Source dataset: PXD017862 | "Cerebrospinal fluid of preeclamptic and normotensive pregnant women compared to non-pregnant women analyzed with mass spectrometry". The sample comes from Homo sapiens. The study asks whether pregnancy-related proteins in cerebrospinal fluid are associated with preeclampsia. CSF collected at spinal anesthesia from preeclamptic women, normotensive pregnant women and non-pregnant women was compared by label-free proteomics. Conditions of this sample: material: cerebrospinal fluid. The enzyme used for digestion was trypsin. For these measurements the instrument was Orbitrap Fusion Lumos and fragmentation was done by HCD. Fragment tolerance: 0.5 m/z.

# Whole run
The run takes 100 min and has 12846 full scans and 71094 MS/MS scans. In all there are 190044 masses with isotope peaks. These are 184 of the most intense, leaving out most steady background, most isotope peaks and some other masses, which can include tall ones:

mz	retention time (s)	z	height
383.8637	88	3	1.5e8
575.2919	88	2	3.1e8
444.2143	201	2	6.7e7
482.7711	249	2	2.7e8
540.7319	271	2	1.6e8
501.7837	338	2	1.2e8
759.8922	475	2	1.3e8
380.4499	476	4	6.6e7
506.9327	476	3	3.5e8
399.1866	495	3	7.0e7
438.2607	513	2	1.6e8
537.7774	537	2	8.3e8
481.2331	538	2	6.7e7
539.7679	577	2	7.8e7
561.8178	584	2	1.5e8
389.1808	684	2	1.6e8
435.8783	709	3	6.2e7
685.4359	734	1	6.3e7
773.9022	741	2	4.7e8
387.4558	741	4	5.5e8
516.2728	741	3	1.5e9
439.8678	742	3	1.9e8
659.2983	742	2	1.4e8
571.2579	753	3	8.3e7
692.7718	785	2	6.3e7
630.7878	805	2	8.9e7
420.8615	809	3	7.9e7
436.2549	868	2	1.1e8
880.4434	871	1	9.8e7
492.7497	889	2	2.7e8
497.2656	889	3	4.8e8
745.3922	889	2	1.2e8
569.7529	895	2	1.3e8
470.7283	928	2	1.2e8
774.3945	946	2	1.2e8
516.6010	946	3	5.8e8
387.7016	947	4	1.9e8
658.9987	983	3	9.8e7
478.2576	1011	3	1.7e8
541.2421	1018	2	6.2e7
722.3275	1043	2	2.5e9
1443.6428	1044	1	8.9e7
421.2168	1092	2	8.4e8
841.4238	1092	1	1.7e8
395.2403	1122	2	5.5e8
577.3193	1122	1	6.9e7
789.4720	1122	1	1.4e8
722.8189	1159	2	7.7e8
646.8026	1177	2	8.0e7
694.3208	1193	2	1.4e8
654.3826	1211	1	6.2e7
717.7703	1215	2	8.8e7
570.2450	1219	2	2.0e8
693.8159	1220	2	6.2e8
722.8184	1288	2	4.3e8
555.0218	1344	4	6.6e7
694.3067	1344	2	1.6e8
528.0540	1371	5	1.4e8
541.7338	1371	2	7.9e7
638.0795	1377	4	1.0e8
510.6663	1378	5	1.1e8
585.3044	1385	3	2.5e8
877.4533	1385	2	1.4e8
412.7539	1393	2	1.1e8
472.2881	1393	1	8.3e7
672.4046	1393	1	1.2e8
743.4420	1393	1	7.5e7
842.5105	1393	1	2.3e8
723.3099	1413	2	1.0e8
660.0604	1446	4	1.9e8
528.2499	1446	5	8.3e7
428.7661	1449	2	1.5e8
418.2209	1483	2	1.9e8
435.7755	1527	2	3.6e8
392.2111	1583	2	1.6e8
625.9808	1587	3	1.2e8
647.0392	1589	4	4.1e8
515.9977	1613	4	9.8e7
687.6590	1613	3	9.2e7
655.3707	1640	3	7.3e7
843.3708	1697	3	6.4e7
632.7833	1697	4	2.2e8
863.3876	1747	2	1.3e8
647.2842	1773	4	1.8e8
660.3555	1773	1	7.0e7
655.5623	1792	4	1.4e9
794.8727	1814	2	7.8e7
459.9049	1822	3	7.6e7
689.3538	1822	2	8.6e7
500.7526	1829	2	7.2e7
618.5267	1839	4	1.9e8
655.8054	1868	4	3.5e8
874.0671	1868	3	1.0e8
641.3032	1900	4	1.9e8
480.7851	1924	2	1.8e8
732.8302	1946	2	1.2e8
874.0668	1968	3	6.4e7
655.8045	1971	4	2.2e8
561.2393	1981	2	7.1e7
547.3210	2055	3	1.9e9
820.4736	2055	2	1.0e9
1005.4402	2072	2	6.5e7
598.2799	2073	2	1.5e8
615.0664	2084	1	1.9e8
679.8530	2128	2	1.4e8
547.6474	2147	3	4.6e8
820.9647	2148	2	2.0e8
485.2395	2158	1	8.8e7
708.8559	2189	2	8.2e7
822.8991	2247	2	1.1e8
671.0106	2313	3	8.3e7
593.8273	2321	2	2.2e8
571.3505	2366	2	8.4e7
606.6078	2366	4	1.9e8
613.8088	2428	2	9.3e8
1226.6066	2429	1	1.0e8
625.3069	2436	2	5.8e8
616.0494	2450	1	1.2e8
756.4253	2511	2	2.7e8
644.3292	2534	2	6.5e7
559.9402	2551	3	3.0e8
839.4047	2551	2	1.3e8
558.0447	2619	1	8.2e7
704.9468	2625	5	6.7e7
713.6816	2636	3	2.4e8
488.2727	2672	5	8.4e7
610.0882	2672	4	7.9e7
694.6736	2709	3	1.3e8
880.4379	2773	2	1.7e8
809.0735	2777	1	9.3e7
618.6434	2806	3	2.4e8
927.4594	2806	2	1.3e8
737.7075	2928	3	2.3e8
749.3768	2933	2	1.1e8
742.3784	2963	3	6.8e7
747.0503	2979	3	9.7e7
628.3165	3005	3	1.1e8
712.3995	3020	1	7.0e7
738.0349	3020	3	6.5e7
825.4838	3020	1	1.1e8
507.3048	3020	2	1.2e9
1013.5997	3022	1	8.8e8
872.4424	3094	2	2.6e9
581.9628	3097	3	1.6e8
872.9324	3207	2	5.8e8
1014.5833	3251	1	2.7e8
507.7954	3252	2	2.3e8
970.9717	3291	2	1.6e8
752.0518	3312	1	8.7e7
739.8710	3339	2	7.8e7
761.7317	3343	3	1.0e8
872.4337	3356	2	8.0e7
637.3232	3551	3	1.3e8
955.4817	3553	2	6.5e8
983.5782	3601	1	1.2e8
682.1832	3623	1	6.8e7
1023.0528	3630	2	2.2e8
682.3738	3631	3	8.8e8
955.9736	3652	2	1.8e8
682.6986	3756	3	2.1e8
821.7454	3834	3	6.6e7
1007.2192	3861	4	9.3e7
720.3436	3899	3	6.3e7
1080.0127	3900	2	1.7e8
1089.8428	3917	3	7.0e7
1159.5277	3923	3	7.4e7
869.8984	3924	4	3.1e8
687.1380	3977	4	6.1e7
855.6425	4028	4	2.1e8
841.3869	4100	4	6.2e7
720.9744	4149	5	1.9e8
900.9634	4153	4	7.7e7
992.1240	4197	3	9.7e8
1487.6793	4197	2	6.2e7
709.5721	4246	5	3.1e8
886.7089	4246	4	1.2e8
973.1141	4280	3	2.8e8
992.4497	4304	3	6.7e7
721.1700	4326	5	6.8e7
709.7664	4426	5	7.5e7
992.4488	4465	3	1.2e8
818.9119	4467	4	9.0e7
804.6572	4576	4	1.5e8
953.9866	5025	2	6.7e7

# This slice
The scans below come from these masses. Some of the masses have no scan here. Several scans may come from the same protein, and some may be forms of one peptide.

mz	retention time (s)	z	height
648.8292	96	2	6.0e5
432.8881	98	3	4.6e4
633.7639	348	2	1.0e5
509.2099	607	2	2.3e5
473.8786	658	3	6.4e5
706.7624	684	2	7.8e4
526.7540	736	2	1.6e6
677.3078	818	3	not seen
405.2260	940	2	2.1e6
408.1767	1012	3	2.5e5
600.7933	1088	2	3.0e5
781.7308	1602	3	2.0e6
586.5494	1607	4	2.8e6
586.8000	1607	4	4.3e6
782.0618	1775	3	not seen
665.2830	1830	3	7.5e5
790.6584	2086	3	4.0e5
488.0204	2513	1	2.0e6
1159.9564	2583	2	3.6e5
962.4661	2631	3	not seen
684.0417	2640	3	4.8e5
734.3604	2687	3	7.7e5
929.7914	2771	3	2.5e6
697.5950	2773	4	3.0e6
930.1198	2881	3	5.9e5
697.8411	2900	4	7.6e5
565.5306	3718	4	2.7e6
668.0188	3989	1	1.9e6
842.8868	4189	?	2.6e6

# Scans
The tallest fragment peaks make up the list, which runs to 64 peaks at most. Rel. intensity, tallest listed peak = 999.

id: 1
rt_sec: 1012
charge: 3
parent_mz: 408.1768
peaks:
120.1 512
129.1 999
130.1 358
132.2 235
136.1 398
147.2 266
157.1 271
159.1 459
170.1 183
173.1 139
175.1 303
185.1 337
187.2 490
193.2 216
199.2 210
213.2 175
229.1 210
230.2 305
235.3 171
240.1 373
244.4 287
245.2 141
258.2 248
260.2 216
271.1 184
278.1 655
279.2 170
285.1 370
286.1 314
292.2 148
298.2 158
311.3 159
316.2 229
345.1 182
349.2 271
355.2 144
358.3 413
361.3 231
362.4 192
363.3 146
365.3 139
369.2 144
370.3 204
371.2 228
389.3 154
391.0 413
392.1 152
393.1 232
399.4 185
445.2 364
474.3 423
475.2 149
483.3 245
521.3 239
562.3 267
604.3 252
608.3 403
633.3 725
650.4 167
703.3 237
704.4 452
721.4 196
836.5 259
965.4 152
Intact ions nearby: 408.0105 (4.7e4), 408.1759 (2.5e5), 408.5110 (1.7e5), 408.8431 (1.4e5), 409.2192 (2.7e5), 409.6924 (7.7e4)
Annotation: 175.1 -> y1; 278.1 -> y2; 393.1 -> y3; 521.3 -> y4; 650.4 -> y5; 721.4 -> y6; 361.3 -> y6^2; 836.5 -> y7; 965.4 -> y8; 483.3 -> y8^2; 258.2 -> b2; 157.1 -> y1-H2O; 240.1 -> b2-H2O; 369.2 -> b3-H2O; 230.2 -> a2; 159.1 -> imm. W
Top hit: AWEDAEKDCR
Probability: 99%

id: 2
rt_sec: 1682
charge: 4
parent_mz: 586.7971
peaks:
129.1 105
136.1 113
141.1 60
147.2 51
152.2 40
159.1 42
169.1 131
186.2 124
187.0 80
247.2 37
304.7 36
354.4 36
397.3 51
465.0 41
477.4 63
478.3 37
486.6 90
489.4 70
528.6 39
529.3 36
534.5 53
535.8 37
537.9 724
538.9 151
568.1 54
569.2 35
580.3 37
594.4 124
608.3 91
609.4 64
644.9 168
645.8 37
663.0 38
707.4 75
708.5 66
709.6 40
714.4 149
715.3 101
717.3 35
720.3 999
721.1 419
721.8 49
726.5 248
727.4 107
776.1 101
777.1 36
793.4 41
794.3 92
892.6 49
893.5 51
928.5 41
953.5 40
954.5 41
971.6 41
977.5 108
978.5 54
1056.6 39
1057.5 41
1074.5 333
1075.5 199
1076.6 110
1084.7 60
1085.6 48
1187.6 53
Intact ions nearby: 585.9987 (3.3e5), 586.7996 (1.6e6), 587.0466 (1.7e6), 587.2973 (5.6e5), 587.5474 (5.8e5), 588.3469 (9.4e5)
Annotation: 147.2 -> y1; 793.4 -> y6; 977.5 -> y8; 489.4 -> y8^2; 1074.5 -> y9; 537.9 -> y9^2; 1187.6 -> y10; 594.4 -> y10^2; 644.9 -> y11^2; 726.5 -> y12^2; 776.1 -> y13^2; 953.5 -> y16^2; 720.3 -> y18^3; 186.2 -> b2; 794.3 -> b7; 893.5 -> b8; 129.1 -> y1-H2O; 1057.5 -> y9-NH3; 169.1 -> b2-NH3; 136.1 -> imm. Y; 978.5 -> y8+i; 1075.5 -> y9+i
Top hit: GQPREPQ[+0.9840]VYTLPPSREEMTK
Probability: 80%
Competing matches: GQ[+0.9840]PREPQVYTLPPSREEMTK (5%); GQPR[+0.9840]EPQVYTLPPSREEMTK (5%)

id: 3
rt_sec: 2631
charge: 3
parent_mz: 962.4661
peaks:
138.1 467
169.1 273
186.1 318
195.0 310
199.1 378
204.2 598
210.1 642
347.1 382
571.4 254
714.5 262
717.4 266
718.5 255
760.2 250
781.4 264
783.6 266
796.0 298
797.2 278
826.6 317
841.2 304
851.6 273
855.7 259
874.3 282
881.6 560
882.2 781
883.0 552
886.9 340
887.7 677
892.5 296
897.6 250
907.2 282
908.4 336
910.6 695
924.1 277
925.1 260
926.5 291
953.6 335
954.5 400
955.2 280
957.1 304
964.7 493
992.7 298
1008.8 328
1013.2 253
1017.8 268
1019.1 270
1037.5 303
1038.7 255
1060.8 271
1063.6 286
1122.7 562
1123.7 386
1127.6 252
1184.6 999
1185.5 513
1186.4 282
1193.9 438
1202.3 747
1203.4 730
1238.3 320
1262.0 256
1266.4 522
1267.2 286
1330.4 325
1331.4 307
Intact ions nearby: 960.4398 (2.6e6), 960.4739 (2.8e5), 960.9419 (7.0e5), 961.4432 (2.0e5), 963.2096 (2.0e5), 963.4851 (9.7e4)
Annotation: 760.2 -> y6; 874.3 -> y7; 1037.5 -> y8; 1184.6 -> y9; 882.2 -> y14^2; 1202.3 -> y20^2; 1266.4 -> y22^2; 1330.4 -> y23^2; 1122.7 -> b11; 851.6 -> b16^2; 1063.6 -> b19^2; 717.4 -> b14-H2O^2; 199.1 -> a2; 1038.7 -> y8+i; 1123.7 -> b11+i; 1185.5 -> y9+i
Top hit: LIQGAPTIRGDPECHLFYNEQQEAR
Probability: 90%

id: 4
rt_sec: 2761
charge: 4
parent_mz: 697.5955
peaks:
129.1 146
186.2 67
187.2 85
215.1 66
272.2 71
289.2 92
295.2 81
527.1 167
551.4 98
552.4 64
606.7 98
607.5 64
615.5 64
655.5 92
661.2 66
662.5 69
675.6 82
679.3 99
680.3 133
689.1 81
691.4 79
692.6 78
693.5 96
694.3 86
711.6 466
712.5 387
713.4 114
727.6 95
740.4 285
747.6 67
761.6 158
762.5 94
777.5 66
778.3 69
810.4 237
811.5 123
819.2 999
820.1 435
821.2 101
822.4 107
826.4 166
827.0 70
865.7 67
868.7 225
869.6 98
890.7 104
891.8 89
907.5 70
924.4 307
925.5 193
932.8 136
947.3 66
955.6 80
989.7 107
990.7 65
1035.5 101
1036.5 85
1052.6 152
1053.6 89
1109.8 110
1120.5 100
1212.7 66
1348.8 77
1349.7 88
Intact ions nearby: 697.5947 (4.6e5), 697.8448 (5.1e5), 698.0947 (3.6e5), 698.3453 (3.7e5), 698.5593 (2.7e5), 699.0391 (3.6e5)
Annotation: 551.4 -> y4; 711.6 -> y5; 810.4 -> y6; 924.4 -> y7; 1052.6 -> y8; 527.1 -> y8^2; 289.2 -> b2; 1212.7 -> b10; 655.5 -> b11^2; 761.6 -> b13^2; 819.2 -> b14^2; 868.7 -> b15^2; 932.8 -> b16^2; 989.7 -> b17^2; 129.1 -> y1-H2O; 907.5 -> y7-NH3; 1348.8 -> y11-NH3; 272.2 -> b2-NH3; 1035.5 -> y8-NH3 or y17-H2O^2; 811.5 -> y6+i; 925.5 -> y7+i; 1053.6 -> y8+i
Top hit: C[+57.0215]KPVNTFVHEPLVDVQNVC[+57.0215]FQEK
Probability: 90%

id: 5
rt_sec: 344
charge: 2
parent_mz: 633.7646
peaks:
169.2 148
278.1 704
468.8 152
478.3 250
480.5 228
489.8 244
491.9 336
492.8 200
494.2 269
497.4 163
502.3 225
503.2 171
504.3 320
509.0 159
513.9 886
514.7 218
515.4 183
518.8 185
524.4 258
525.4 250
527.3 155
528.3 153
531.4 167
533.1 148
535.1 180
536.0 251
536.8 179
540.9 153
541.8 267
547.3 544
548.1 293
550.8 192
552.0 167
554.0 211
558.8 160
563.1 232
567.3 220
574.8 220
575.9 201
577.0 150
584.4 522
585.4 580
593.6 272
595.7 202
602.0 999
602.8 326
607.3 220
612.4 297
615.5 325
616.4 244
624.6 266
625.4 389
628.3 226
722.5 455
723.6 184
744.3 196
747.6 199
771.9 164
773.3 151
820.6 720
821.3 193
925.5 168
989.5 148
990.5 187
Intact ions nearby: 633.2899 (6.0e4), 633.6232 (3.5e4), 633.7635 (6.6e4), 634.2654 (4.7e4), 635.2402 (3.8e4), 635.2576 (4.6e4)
Annotation: 278.1 -> y2; 494.2 -> y4; 607.3 -> y5; 744.3 -> y6; 489.8 -> y8^2; 773.3 -> b7; 989.5 -> b9
Top hit: SNSSM[+15.9949]HITDCR
Probability: 40%

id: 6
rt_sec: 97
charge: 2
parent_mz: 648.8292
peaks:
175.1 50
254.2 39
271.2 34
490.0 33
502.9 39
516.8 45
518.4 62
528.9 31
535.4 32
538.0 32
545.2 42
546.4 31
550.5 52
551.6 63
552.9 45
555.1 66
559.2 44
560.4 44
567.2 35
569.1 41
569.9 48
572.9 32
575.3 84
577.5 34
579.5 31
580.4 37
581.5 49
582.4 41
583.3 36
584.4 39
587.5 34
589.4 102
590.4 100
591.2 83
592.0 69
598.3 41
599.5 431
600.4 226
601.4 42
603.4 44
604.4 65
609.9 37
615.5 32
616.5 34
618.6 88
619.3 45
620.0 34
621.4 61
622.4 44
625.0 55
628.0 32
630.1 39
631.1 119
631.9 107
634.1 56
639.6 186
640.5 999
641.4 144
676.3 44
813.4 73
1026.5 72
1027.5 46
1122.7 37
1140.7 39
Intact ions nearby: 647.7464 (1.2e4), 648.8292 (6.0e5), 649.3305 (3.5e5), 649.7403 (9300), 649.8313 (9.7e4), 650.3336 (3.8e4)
Annotation: 175.1 -> y1; 518.4 -> y6; 589.4 -> y7; 676.3 -> y8; 813.4 -> y9; 1026.5 -> y11; 271.2 -> b2; 621.4 -> b5; 1122.7 -> b12; 254.2 -> b2-NH3; 603.4 -> b5-H2O; 604.4 -> b5-NH3; 639.6 -> parent-H2O^2; 1027.5 -> y11+i
Top hit: NRNVHSAGAAGSR
Probability: 99%

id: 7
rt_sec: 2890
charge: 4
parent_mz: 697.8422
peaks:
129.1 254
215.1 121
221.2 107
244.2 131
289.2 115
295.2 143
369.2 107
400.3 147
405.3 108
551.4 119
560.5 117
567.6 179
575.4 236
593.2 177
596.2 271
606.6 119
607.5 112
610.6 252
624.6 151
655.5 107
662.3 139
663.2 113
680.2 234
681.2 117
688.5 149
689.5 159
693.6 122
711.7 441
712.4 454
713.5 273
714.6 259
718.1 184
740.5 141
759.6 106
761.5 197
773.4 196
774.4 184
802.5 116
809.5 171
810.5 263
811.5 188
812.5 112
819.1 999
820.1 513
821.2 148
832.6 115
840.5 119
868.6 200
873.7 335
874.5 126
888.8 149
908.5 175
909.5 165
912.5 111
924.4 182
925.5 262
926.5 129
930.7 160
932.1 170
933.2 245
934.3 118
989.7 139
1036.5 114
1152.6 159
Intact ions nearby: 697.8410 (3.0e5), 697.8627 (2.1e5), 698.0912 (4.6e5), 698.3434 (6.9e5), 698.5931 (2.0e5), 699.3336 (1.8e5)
Against scan 4, the neutral mass is about 0.99 Da heavier. The peaks in common include that scan's b2, b11^2, b13^2, b14^2, b15^2 and b17^2.
Annotation: 405.3 -> y3; 712.4 -> y5; 925.5 -> y7; 1152.6 -> y9; 740.5 -> y12^2; 289.2 -> b2; 655.5 -> b11^2; 711.7 -> b12^2; 761.5 -> b13^2; 819.1 -> b14^2; 868.6 -> b15^2; 989.7 -> b17^2; 129.1 -> y1-H2O; 908.5 -> y7-NH3; 369.2 -> b3-NH3; 713.5 -> y5+i; 926.5 -> y7+i
Top hit: C[+57.0215]KPVNTFVHEPLVDVQNVC[+57.0215]FQ[+0.9840]EK
Probability: 55%
Competing matches: C[+57.0215]KPVNTFVHEPLVDVQ[+0.9840]NVC[+57.0215]FQEK (15%); C[+57.0215]KPVNTFVHEPLVDVQN[+0.9840]VC[+57.0215]FQEK (15%)

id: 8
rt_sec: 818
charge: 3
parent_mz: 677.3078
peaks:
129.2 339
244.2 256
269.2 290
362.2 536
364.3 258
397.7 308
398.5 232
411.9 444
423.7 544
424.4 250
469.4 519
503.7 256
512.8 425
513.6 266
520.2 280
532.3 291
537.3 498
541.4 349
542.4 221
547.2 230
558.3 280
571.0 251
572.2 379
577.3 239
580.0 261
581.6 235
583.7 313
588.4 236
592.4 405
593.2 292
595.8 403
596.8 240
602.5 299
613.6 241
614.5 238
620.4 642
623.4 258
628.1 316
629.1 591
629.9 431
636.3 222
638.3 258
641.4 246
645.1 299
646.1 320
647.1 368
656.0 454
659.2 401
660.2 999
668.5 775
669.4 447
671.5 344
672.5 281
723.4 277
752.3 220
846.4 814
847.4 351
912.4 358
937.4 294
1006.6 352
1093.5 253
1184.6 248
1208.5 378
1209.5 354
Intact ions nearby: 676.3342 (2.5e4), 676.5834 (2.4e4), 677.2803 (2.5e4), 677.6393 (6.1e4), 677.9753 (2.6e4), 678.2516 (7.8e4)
Annotation: 620.4 -> y5; 846.4 -> y7; 423.7 -> y7^2; 1006.6 -> y9; 1093.5 -> y10; 547.2 -> y10^2; 1208.5 -> y11; 537.3 -> b4; 269.2 -> b4^2; 723.4 -> b5; 362.2 -> b5^2; 411.9 -> b6^2; 937.4 -> b7; 469.4 -> b7^2; 512.8 -> b8^2; 541.4 -> b9^2; 1184.6 -> b10; 641.4 -> b11^2; 520.2 -> b4-NH3; 532.3 -> b9-H2O^2; 503.7 -> y9^2 or b8-H2O^2; 671.5 -> parent-H2O^3; 847.4 -> y7+i; 1209.5 -> y11+i
Top hit: HRQDWVDSGCPEESKEK
Probability: 99%

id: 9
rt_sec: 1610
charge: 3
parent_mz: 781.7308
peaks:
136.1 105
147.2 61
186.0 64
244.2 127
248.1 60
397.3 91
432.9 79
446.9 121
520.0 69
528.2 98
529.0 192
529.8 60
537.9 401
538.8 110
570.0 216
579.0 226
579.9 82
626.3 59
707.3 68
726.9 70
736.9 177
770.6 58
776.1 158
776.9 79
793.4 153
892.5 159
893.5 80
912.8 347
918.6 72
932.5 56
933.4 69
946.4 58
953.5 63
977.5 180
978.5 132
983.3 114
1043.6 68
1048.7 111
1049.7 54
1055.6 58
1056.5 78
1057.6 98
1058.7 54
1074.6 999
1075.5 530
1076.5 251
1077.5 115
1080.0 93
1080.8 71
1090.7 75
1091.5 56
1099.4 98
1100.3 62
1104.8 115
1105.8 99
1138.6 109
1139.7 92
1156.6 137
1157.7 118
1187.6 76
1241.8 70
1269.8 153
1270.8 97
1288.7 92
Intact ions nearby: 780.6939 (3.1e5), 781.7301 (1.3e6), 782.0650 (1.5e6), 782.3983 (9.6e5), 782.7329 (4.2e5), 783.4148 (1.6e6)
Annotation: 147.2 -> y1; 248.1 -> y2; 977.5 -> y8; 1074.6 -> y9; 537.9 -> y9^2; 1187.6 -> y10; 1288.7 -> y11; 1080.0 -> y18^2; 186.0 -> b2; 892.5 -> b8; 446.9 -> b8^2; 1055.6 -> b9; 528.2 -> b9^2; 1156.6 -> b10; 579.0 -> b10^2; 1269.8 -> b11; 918.6 -> b16^2; 983.3 -> b17^2; 1048.7 -> b18^2; 1099.4 -> b19^2; 1056.5 -> y9-H2O; 1057.6 -> y9-NH3; 1138.6 -> b10-H2O; 397.3 -> b7^2 or y6^2; 570.0 -> b10-H2O^2 or b15^3; 793.4 -> y6 or b7; 136.1 -> imm. Y; 893.5 -> b8+i; 978.5 -> y8+i; 1058.7 -> y9-NH3+i; 1075.5 -> y9+i; 1139.7 -> b10-H2O+i; 1157.7 -> b10+i; 1270.8 -> b11+i
Top hit: GQPREPQVYTLPPSREEMTK
Probability: 99%

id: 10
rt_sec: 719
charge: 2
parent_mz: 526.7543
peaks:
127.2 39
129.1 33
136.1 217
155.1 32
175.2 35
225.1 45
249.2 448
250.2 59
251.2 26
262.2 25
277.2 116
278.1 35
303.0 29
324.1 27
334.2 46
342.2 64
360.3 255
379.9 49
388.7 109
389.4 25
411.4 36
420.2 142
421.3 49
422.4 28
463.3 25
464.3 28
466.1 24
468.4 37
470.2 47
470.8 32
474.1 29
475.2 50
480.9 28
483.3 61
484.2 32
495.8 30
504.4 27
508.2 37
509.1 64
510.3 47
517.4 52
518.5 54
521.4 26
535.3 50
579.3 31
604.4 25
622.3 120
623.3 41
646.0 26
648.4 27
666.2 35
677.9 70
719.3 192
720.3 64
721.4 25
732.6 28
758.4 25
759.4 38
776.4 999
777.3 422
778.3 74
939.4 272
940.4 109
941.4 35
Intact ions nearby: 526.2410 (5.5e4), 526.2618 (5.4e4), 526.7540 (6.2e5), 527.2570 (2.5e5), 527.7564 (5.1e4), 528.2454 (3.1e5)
Annotation: 175.2 -> y1; 262.2 -> y2; 420.2 -> y4; 535.3 -> y5; 622.3 -> y6; 719.3 -> y7; 360.3 -> y7^2; 776.4 -> y8; 388.7 -> y8^2; 939.4 -> y9; 277.2 -> b2; 334.2 -> b3; 604.4 -> y6-H2O; 758.4 -> y8-H2O; 249.2 -> a2; 136.1 -> imm. Y; 421.3 -> y4+i; 623.3 -> y6+i; 777.3 -> y8+i; 940.4 -> y9+i
Top hit: IYGPSDSASR
Probability: 99%

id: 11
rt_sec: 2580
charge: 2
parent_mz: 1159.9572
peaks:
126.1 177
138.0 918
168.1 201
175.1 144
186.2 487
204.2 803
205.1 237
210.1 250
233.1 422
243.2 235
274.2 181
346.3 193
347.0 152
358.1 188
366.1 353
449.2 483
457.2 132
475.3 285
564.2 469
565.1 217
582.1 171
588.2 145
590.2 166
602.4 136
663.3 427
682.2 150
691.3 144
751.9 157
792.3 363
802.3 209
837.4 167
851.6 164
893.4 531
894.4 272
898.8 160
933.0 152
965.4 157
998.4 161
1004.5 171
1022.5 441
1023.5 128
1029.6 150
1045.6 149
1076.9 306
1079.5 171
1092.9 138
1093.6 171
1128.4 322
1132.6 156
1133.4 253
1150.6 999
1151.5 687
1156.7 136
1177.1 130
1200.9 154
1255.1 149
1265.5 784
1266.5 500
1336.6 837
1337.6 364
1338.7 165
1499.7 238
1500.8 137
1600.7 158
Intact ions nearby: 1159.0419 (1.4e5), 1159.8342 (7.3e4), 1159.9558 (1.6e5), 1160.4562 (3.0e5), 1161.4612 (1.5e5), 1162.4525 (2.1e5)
Annotation: none
Top hit: unassigned

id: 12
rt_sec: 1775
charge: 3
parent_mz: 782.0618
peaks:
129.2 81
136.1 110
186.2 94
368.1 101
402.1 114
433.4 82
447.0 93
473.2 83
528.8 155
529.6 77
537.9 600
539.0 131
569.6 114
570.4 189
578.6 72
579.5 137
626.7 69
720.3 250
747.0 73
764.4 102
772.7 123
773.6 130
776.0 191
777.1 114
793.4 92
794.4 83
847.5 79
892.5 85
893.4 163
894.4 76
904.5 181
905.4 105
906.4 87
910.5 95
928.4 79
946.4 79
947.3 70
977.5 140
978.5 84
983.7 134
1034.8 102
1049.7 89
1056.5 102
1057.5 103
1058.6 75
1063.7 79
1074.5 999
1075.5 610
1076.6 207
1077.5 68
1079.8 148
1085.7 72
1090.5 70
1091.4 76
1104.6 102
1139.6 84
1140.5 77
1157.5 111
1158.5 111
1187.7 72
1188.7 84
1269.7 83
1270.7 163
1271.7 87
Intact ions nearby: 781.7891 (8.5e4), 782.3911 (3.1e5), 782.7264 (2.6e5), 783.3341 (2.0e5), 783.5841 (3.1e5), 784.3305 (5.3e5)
Compared with scan 9, this peptide measures about 0.99 Da heavier. Shared peaks include that scan's b2, b17^2, y8, y9, y9^2 and y10.
Annotation: 793.4 -> y6; 977.5 -> y8; 1074.5 -> y9; 537.9 -> y9^2; 1187.7 -> y10; 776.0 -> y13^2; 186.2 -> b2; 893.4 -> b8; 1056.5 -> b9; 528.8 -> b9^2; 1157.5 -> b10; 579.5 -> b10^2; 1270.7 -> b11; 983.7 -> b17^2; 129.2 -> y1-H2O; 1057.5 -> y9-NH3; 1139.6 -> b10-H2O; 1090.5 -> b19-H2O^2; 570.4 -> b10-H2O^2 or b15^3; 136.1 -> imm. Y; 894.4 -> b8+i; 978.5 -> y8+i; 1058.6 -> y9-NH3+i; 1075.5 -> y9+i; 1271.7 -> b11+i
Top hit: GQPREPQ[+0.9840]VYTLPPSREEMTK
Probability: 55%
Competing matches: GQ[+0.9840]PREPQVYTLPPSREEMTK (30%)

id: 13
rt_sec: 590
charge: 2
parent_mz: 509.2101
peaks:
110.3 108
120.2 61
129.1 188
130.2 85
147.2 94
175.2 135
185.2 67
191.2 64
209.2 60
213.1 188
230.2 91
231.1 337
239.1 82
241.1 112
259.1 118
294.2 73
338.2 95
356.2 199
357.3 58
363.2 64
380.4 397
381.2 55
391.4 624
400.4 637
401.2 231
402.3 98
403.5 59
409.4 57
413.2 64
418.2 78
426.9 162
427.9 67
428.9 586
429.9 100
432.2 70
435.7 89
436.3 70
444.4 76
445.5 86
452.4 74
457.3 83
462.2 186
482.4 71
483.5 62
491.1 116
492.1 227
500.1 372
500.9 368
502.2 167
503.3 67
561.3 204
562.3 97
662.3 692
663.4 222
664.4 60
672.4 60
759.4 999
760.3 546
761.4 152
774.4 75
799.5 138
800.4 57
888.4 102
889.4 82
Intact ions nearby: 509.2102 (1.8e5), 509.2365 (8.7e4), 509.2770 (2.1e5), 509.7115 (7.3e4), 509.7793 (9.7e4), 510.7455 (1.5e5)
Annotation: 175.2 -> y1; 401.2 -> y3; 759.4 -> y6; 380.4 -> y6^2; 888.4 -> y7; 259.1 -> b2; 502.2 -> b4; 241.1 -> b2-H2O; 356.2 -> b3-NH3; 231.1 -> a2; 500.1 -> parent-H2O^2; 357.3 -> b3-NH3+i; 503.3 -> b4+i; 760.3 -> y6+i
Top hit: EENEDPER
Probability: 90%

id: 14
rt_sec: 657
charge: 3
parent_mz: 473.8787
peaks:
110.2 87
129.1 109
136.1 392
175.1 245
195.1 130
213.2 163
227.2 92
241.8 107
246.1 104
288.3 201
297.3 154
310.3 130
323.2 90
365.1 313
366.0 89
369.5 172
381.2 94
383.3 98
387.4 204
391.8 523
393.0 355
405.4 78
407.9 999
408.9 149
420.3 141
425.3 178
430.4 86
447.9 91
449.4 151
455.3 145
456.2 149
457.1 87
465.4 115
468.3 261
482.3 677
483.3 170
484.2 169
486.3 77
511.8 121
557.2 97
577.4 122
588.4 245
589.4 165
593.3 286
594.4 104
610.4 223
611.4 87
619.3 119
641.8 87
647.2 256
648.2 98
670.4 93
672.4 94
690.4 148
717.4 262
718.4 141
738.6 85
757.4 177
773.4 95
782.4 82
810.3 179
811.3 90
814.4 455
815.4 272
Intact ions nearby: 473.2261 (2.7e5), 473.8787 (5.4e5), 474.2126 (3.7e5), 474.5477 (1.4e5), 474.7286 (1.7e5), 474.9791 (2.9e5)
Annotation: 175.1 -> y1; 288.3 -> y2; 425.3 -> y3; 482.3 -> y4; 610.4 -> y5; 773.4 -> y6; 387.4 -> y6^2; 381.2 -> b4; 647.2 -> b6; 810.3 -> b7; 405.4 -> b7^2; 593.3 -> y5-NH3; 456.2 -> a5; 110.2 -> imm. H; 136.1 -> imm. Y; 483.3 -> y4+i; 594.4 -> y5-NH3+i; 611.4 -> y5+i; 648.2 -> b6+i; 811.3 -> b7+i
Top hit: GGEHCYYQGHIR
Probability: 99%

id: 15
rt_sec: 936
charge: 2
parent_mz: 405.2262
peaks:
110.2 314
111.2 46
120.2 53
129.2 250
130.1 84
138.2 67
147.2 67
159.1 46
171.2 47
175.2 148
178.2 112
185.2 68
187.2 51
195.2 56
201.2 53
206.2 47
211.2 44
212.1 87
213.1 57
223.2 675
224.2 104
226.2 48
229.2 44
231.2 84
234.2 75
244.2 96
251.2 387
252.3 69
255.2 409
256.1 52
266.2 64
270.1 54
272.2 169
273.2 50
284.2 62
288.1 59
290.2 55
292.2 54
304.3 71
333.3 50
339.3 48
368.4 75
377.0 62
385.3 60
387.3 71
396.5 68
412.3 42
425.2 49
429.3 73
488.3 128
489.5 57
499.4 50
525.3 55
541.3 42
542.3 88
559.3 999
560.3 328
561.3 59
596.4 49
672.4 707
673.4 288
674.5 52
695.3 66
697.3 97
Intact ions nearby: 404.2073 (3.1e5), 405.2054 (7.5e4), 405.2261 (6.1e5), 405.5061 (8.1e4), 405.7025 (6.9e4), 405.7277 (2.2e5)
Annotation: 175.2 -> y1; 272.2 -> y2; 385.3 -> y3; 488.3 -> y4; 559.3 -> y5; 672.4 -> y6; 251.2 -> b2; 425.2 -> b4; 255.2 -> y2-NH3; 542.3 -> y5-NH3; 304.3 -> b3-H2O; 223.2 -> a2; 560.3 -> y5+i; 673.4 -> y6+i
Top hit: HLACLPR
Probability: 99%

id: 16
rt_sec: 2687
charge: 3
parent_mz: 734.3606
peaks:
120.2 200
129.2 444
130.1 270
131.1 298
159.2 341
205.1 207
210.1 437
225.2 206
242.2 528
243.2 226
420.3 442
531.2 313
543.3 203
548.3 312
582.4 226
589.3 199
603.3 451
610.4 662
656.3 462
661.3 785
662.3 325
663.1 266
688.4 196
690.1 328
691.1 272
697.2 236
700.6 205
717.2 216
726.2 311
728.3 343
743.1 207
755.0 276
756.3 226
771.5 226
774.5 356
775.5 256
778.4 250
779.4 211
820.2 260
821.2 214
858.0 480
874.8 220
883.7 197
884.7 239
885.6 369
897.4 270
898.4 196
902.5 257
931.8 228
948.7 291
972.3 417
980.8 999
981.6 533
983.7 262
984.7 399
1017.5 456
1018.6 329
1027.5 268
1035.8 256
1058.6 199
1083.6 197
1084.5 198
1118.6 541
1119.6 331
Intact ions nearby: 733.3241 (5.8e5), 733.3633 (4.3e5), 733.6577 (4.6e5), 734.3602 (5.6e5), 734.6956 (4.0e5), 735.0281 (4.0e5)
Annotation: 420.3 -> y4; 548.3 -> y5; 661.3 -> y6; 774.5 -> y7; 902.5 -> y8; 1017.5 -> y9; 1118.6 -> y10; 858.0 -> y14^2; 980.8 -> y17^2; 242.2 -> b2; 897.4 -> b8; 1083.6 -> b9; 129.2 -> y1-H2O; 700.6 -> y12-H2O^2; 225.2 -> b2-NH3; 728.3 -> parent-H2O^3; 159.2 -> imm. W; 662.3 -> y6+i; 898.4 -> b8+i; 1018.6 -> y9+i; 1119.6 -> y10+i
Top hit: LQSGTHC[+57.0215]LWTDQLLQGSEK
Probability: 99%

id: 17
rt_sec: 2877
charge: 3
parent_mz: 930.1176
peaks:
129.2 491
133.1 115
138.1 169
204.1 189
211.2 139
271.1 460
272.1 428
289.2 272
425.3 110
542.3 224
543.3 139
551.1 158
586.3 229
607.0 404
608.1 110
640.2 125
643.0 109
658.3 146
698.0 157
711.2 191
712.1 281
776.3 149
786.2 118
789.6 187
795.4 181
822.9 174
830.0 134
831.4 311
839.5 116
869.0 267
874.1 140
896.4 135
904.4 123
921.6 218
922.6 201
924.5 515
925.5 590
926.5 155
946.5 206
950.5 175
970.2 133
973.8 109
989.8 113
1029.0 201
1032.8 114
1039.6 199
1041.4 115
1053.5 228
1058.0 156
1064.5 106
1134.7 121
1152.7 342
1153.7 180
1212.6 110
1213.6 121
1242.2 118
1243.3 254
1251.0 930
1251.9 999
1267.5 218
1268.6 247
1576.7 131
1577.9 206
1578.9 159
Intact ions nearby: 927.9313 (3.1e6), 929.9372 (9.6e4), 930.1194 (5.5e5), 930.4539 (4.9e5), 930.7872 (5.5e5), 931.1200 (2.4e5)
Relative to scan 4, the neutral mass is about 0.98 Da heavier. The peaks in common include scan 4's b2, b10, y5 and y7.
Annotation: 711.2 -> y5; 924.5 -> y7; 1053.5 -> y8; 1267.5 -> y10; 1576.7 -> y13; 1152.7 -> y19^2; 1251.0 -> y21^2; 289.2 -> b2; 946.5 -> b8; 542.3 -> b9^2; 1212.6 -> b10; 607.0 -> b10^2; 712.1 -> b12^2; 1039.6 -> b18^2; 129.2 -> y1-H2O; 271.1 -> b2-H2O; 133.1 -> a1
Top hit: C[+57.0215]KPVNTFVHEPLVDVQ[+0.9840]NVC[+57.0215]FQEK
Probability: 80%
Competing matches: C[+57.0215]KPVNTFVHEPLVDVQN[+0.9840]VC[+57.0215]FQEK (15%)

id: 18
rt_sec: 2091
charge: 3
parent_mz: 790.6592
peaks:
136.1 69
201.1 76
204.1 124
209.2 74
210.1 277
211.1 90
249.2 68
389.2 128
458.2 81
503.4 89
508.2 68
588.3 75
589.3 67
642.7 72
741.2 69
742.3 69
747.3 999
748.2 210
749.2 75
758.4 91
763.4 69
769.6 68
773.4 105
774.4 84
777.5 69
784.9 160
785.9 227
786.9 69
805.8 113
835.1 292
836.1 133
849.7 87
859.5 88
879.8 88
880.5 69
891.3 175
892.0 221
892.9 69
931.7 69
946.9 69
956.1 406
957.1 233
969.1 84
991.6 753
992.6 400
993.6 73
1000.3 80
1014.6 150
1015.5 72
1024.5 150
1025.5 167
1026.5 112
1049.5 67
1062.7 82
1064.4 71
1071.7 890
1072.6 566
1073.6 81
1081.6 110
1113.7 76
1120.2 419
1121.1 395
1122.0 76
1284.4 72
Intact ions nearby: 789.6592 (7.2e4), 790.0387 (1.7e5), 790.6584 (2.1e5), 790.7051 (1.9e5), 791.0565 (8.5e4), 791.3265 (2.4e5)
Annotation: none
Top hit: unknown

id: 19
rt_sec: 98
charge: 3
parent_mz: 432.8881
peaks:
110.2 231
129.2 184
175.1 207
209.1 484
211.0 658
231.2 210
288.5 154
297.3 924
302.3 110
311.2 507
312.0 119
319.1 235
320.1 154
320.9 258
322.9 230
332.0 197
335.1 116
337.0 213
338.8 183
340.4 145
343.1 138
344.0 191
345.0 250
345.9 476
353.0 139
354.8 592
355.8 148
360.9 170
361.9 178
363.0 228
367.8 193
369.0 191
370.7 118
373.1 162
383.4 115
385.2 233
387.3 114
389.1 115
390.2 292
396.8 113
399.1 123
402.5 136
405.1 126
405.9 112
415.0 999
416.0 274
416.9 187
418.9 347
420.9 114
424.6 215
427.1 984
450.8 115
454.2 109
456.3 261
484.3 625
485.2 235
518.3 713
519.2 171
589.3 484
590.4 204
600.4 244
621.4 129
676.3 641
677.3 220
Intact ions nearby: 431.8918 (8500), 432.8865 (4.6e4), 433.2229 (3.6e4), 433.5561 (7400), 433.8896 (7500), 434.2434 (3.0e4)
The same neutral mass as scan 6, at another charge and at about the same time. The peaks in common include that scan's b5, y1, y7 and y8.
Annotation: 175.1 -> y1; 319.1 -> y3; 390.2 -> y4; 589.3 -> y7; 676.3 -> y8; 338.8 -> y8^2; 385.2 -> b3; 484.3 -> b4; 621.4 -> b5; 311.2 -> b5^2; 354.8 -> b6^2; 418.9 -> b8^2; 454.2 -> b9^2; 345.9 -> b11^3 or b6-H2O^2; 518.3 -> y6 or b11^2; 427.1 -> parent-H2O^3; 110.2 -> imm. H; 485.2 -> b4+i; 590.4 -> y7+i; 677.3 -> y8+i
Top hit: NRNVHSAGAAGSR
Probability: 99%

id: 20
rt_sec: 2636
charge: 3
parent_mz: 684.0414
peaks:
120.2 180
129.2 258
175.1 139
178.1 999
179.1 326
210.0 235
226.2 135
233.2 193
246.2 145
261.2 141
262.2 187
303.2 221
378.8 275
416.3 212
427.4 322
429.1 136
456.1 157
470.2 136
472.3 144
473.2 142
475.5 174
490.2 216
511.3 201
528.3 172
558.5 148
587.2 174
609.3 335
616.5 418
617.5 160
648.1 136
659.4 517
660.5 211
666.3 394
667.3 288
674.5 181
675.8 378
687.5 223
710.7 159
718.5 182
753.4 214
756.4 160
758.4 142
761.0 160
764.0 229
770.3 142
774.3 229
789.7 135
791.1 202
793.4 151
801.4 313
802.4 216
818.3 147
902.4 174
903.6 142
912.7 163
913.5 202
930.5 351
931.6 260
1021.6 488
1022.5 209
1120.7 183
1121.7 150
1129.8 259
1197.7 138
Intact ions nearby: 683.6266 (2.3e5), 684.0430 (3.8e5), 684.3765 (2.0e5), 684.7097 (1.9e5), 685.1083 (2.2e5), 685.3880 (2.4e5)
Annotation: 175.1 -> y1; 246.2 -> y2; 303.2 -> y3; 416.3 -> y4; 687.5 -> y7; 801.4 -> y8; 930.5 -> y9; 1197.7 -> y12; 648.1 -> y13^2; 659.4 -> b7; 756.4 -> b8; 378.8 -> b8^2; 427.4 -> b9^2; 1021.6 -> b11; 511.3 -> b11^2; 1120.7 -> b12; 913.5 -> y9-NH3; 616.5 -> y6 or b13-H2O^2; 660.5 -> b7+i; 931.6 -> y9+i; 1022.5 -> b11+i; 1121.7 -> b12+i
Top hit: KGTVLCGPPPAVENASLIGAR
Probability: 99%

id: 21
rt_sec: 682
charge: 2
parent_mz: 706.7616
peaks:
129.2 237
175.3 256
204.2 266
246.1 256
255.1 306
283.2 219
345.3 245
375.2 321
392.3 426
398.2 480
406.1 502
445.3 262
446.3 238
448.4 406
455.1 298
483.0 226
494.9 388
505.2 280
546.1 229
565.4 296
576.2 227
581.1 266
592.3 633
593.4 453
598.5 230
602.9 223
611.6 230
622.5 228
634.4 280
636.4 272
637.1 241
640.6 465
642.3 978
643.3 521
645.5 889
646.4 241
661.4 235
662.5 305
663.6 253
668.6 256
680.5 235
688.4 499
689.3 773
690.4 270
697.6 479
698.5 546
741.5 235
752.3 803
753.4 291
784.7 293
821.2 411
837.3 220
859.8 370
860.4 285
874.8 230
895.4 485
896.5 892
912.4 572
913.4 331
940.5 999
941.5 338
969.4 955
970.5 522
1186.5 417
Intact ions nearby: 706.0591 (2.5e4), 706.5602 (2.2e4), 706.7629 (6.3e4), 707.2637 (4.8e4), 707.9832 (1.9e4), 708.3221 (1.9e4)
Annotation: 175.3 -> y1; 246.1 -> y2; 406.1 -> y3; 505.2 -> y4; 592.3 -> y5; 752.3 -> y6; 912.4 -> y7; 969.4 -> y8; 565.4 -> y9^2; 1186.5 -> y10; 642.3 -> y11^2; 821.2 -> b7; 697.6 -> parent-H2O^2; 753.4 -> y6+i; 913.4 -> y7+i; 970.5 -> y8+i
Top hit: EPGC[+57.0215]GC[+57.0215]C[+57.0215]SVC[+57.0215]AR
Probability: 99%

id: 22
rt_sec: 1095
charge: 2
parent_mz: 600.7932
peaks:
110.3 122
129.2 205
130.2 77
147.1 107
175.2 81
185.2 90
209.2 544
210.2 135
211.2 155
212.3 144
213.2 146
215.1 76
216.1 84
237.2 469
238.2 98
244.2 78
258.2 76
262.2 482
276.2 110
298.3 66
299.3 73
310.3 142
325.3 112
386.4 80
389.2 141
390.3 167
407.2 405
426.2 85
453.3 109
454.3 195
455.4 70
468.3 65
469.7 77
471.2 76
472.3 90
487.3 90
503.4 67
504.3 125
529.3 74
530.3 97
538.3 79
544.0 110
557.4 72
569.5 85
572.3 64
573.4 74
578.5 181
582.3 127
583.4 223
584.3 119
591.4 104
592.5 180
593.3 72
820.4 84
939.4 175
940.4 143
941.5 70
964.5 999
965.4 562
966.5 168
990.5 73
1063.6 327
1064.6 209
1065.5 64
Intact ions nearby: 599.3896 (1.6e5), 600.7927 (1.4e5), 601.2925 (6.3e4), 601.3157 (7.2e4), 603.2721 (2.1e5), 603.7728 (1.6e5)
Annotation: 175.2 -> y1; 262.2 -> y2; 820.4 -> y7; 454.3 -> y8^2; 964.5 -> y9; 1063.6 -> y10; 237.2 -> b2; 939.4 -> b9; 244.2 -> y2-H2O; 472.3 -> y4-H2O; 276.2 -> b3-H2O; 209.2 -> a2; 965.4 -> y9+i; 1064.6 -> y10+i
Top hit: HVGSNLCLDSR
Probability: 99%

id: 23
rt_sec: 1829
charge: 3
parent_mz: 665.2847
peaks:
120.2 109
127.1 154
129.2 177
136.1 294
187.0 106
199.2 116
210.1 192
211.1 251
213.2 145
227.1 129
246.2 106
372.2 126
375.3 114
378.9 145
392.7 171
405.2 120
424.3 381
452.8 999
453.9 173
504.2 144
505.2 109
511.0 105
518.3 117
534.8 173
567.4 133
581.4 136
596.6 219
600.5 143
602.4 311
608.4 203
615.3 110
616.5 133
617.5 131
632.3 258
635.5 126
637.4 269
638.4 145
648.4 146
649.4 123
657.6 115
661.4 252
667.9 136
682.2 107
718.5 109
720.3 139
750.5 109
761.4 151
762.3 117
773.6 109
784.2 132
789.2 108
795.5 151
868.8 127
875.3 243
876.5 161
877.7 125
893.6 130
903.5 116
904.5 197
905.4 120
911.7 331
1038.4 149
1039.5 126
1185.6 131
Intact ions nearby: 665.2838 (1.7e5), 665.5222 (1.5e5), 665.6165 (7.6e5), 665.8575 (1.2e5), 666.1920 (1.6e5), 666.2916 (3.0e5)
Annotation: 246.2 -> y2; 375.3 -> y3; 504.2 -> y4; 632.3 -> y5; 761.4 -> y6; 875.3 -> y7; 1038.4 -> y8; 1185.6 -> y9; 718.5 -> y11^2; 911.7 -> y14^2; 405.2 -> b7^2; 615.3 -> y5-NH3; 608.4 -> b10-H2O^2 or y14^3; 120.2 -> imm. F; 136.1 -> imm. Y; 876.5 -> y7+i
Top hit: GDPEC[+57.0215]HLFYNEQQ[+0.9840]EAR
Probability: 95%

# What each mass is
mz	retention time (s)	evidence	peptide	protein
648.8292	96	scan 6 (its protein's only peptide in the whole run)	NRNVHSAGAAGSR	ITIH4 (or a close relative) (rests on one peptide)
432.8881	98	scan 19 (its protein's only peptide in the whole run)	NRNVHSAGAAGSR	ITIH4 (or a close relative) (rests on one peptide)
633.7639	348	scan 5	SNSSM[+15.9949]HITDCR (only a guess)	RNASE1, if the peptide is right
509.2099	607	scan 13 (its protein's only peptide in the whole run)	EENEDPER	PARD3B (rests on one peptide)
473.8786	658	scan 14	GGEHCYYQGHIR	ADAM22
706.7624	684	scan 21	EPGC[+57.0215]GC[+57.0215]C[+57.0215]SVC[+57.0215]AR	IGFBP2
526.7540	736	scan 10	IYGPSDSASR	PLXDC2
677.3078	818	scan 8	HRQDWVDSGCPEESKEK	PLXDC2
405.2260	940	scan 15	HLACLPR	TIMP1
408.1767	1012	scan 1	AWEDAEKDCR	NCAN
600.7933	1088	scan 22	HVGSNLCLDSR	GALNT2
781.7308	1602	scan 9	GQPREPQVYTLPPSREEMTK	IGHG3 (or a close relative)
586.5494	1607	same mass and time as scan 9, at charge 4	GQPREPQVYTLPPSREEMTK	IGHG3 (or a close relative)
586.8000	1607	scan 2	GQPREPQ[+0.9840]VYTLPPSREEMTK (site uncertain)	IGHG3 (or a close relative)
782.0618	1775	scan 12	GQPREPQ[+0.9840]VYTLPPSREEMTK (site uncertain)	IGHG3 (or a close relative)
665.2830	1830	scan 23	GDPEC[+57.0215]HLFYNEQQ[+0.9840]EAR	IGFBP2
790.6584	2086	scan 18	unlabelled	-
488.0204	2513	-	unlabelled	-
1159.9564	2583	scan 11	unlabelled	-
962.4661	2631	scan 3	LIQGAPTIRGDPECHLFYNEQQEAR	IGFBP2
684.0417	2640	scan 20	KGTVLCGPPPAVENASLIGAR	NCAN
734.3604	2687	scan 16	LQSGTHC[+57.0215]LWTDQLLQGSEK	TIMP1
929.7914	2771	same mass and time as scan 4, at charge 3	C[+57.0215]KPVNTFVHEPLVDVQNVC[+57.0215]FQEK	RNASE1
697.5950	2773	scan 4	C[+57.0215]KPVNTFVHEPLVDVQNVC[+57.0215]FQEK	RNASE1
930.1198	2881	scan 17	C[+57.0215]KPVNTFVHEPLVDVQ[+0.9840]NVC[+57.0215]FQEK (site uncertain)	RNASE1
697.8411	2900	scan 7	C[+57.0215]KPVNTFVHEPLVDVQNVC[+57.0215]FQ[+0.9840]EK (site uncertain)	RNASE1
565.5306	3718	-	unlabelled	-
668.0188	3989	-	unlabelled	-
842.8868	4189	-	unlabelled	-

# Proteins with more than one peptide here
- Scans 1 and 20: 2 peptides of Neurocan core protein (NCAN, O14594). These scans cover residues 1108-1117 and 1210-1230 of its 1321 residues.
- Scans 3, 21 and 23: 3 peptides of Insulin-like growth factor-binding protein 2 (IGFBP2, P18065). These scans cover residues 81-92 and 293-317 of its 325 residues.
- Scans 8 and 10: 2 peptides of Plexin domain-containing protein 2 (PLXDC2, Q6UX71). These scans cover residues 120-129 and 362-378 of its 529 residues.
- Scans 15 and 16: 2 peptides of Metalloproteinase inhibitor 1 (TIMP1, P01033). These scans cover residues 162-180 and 186-192 of its 207 residues.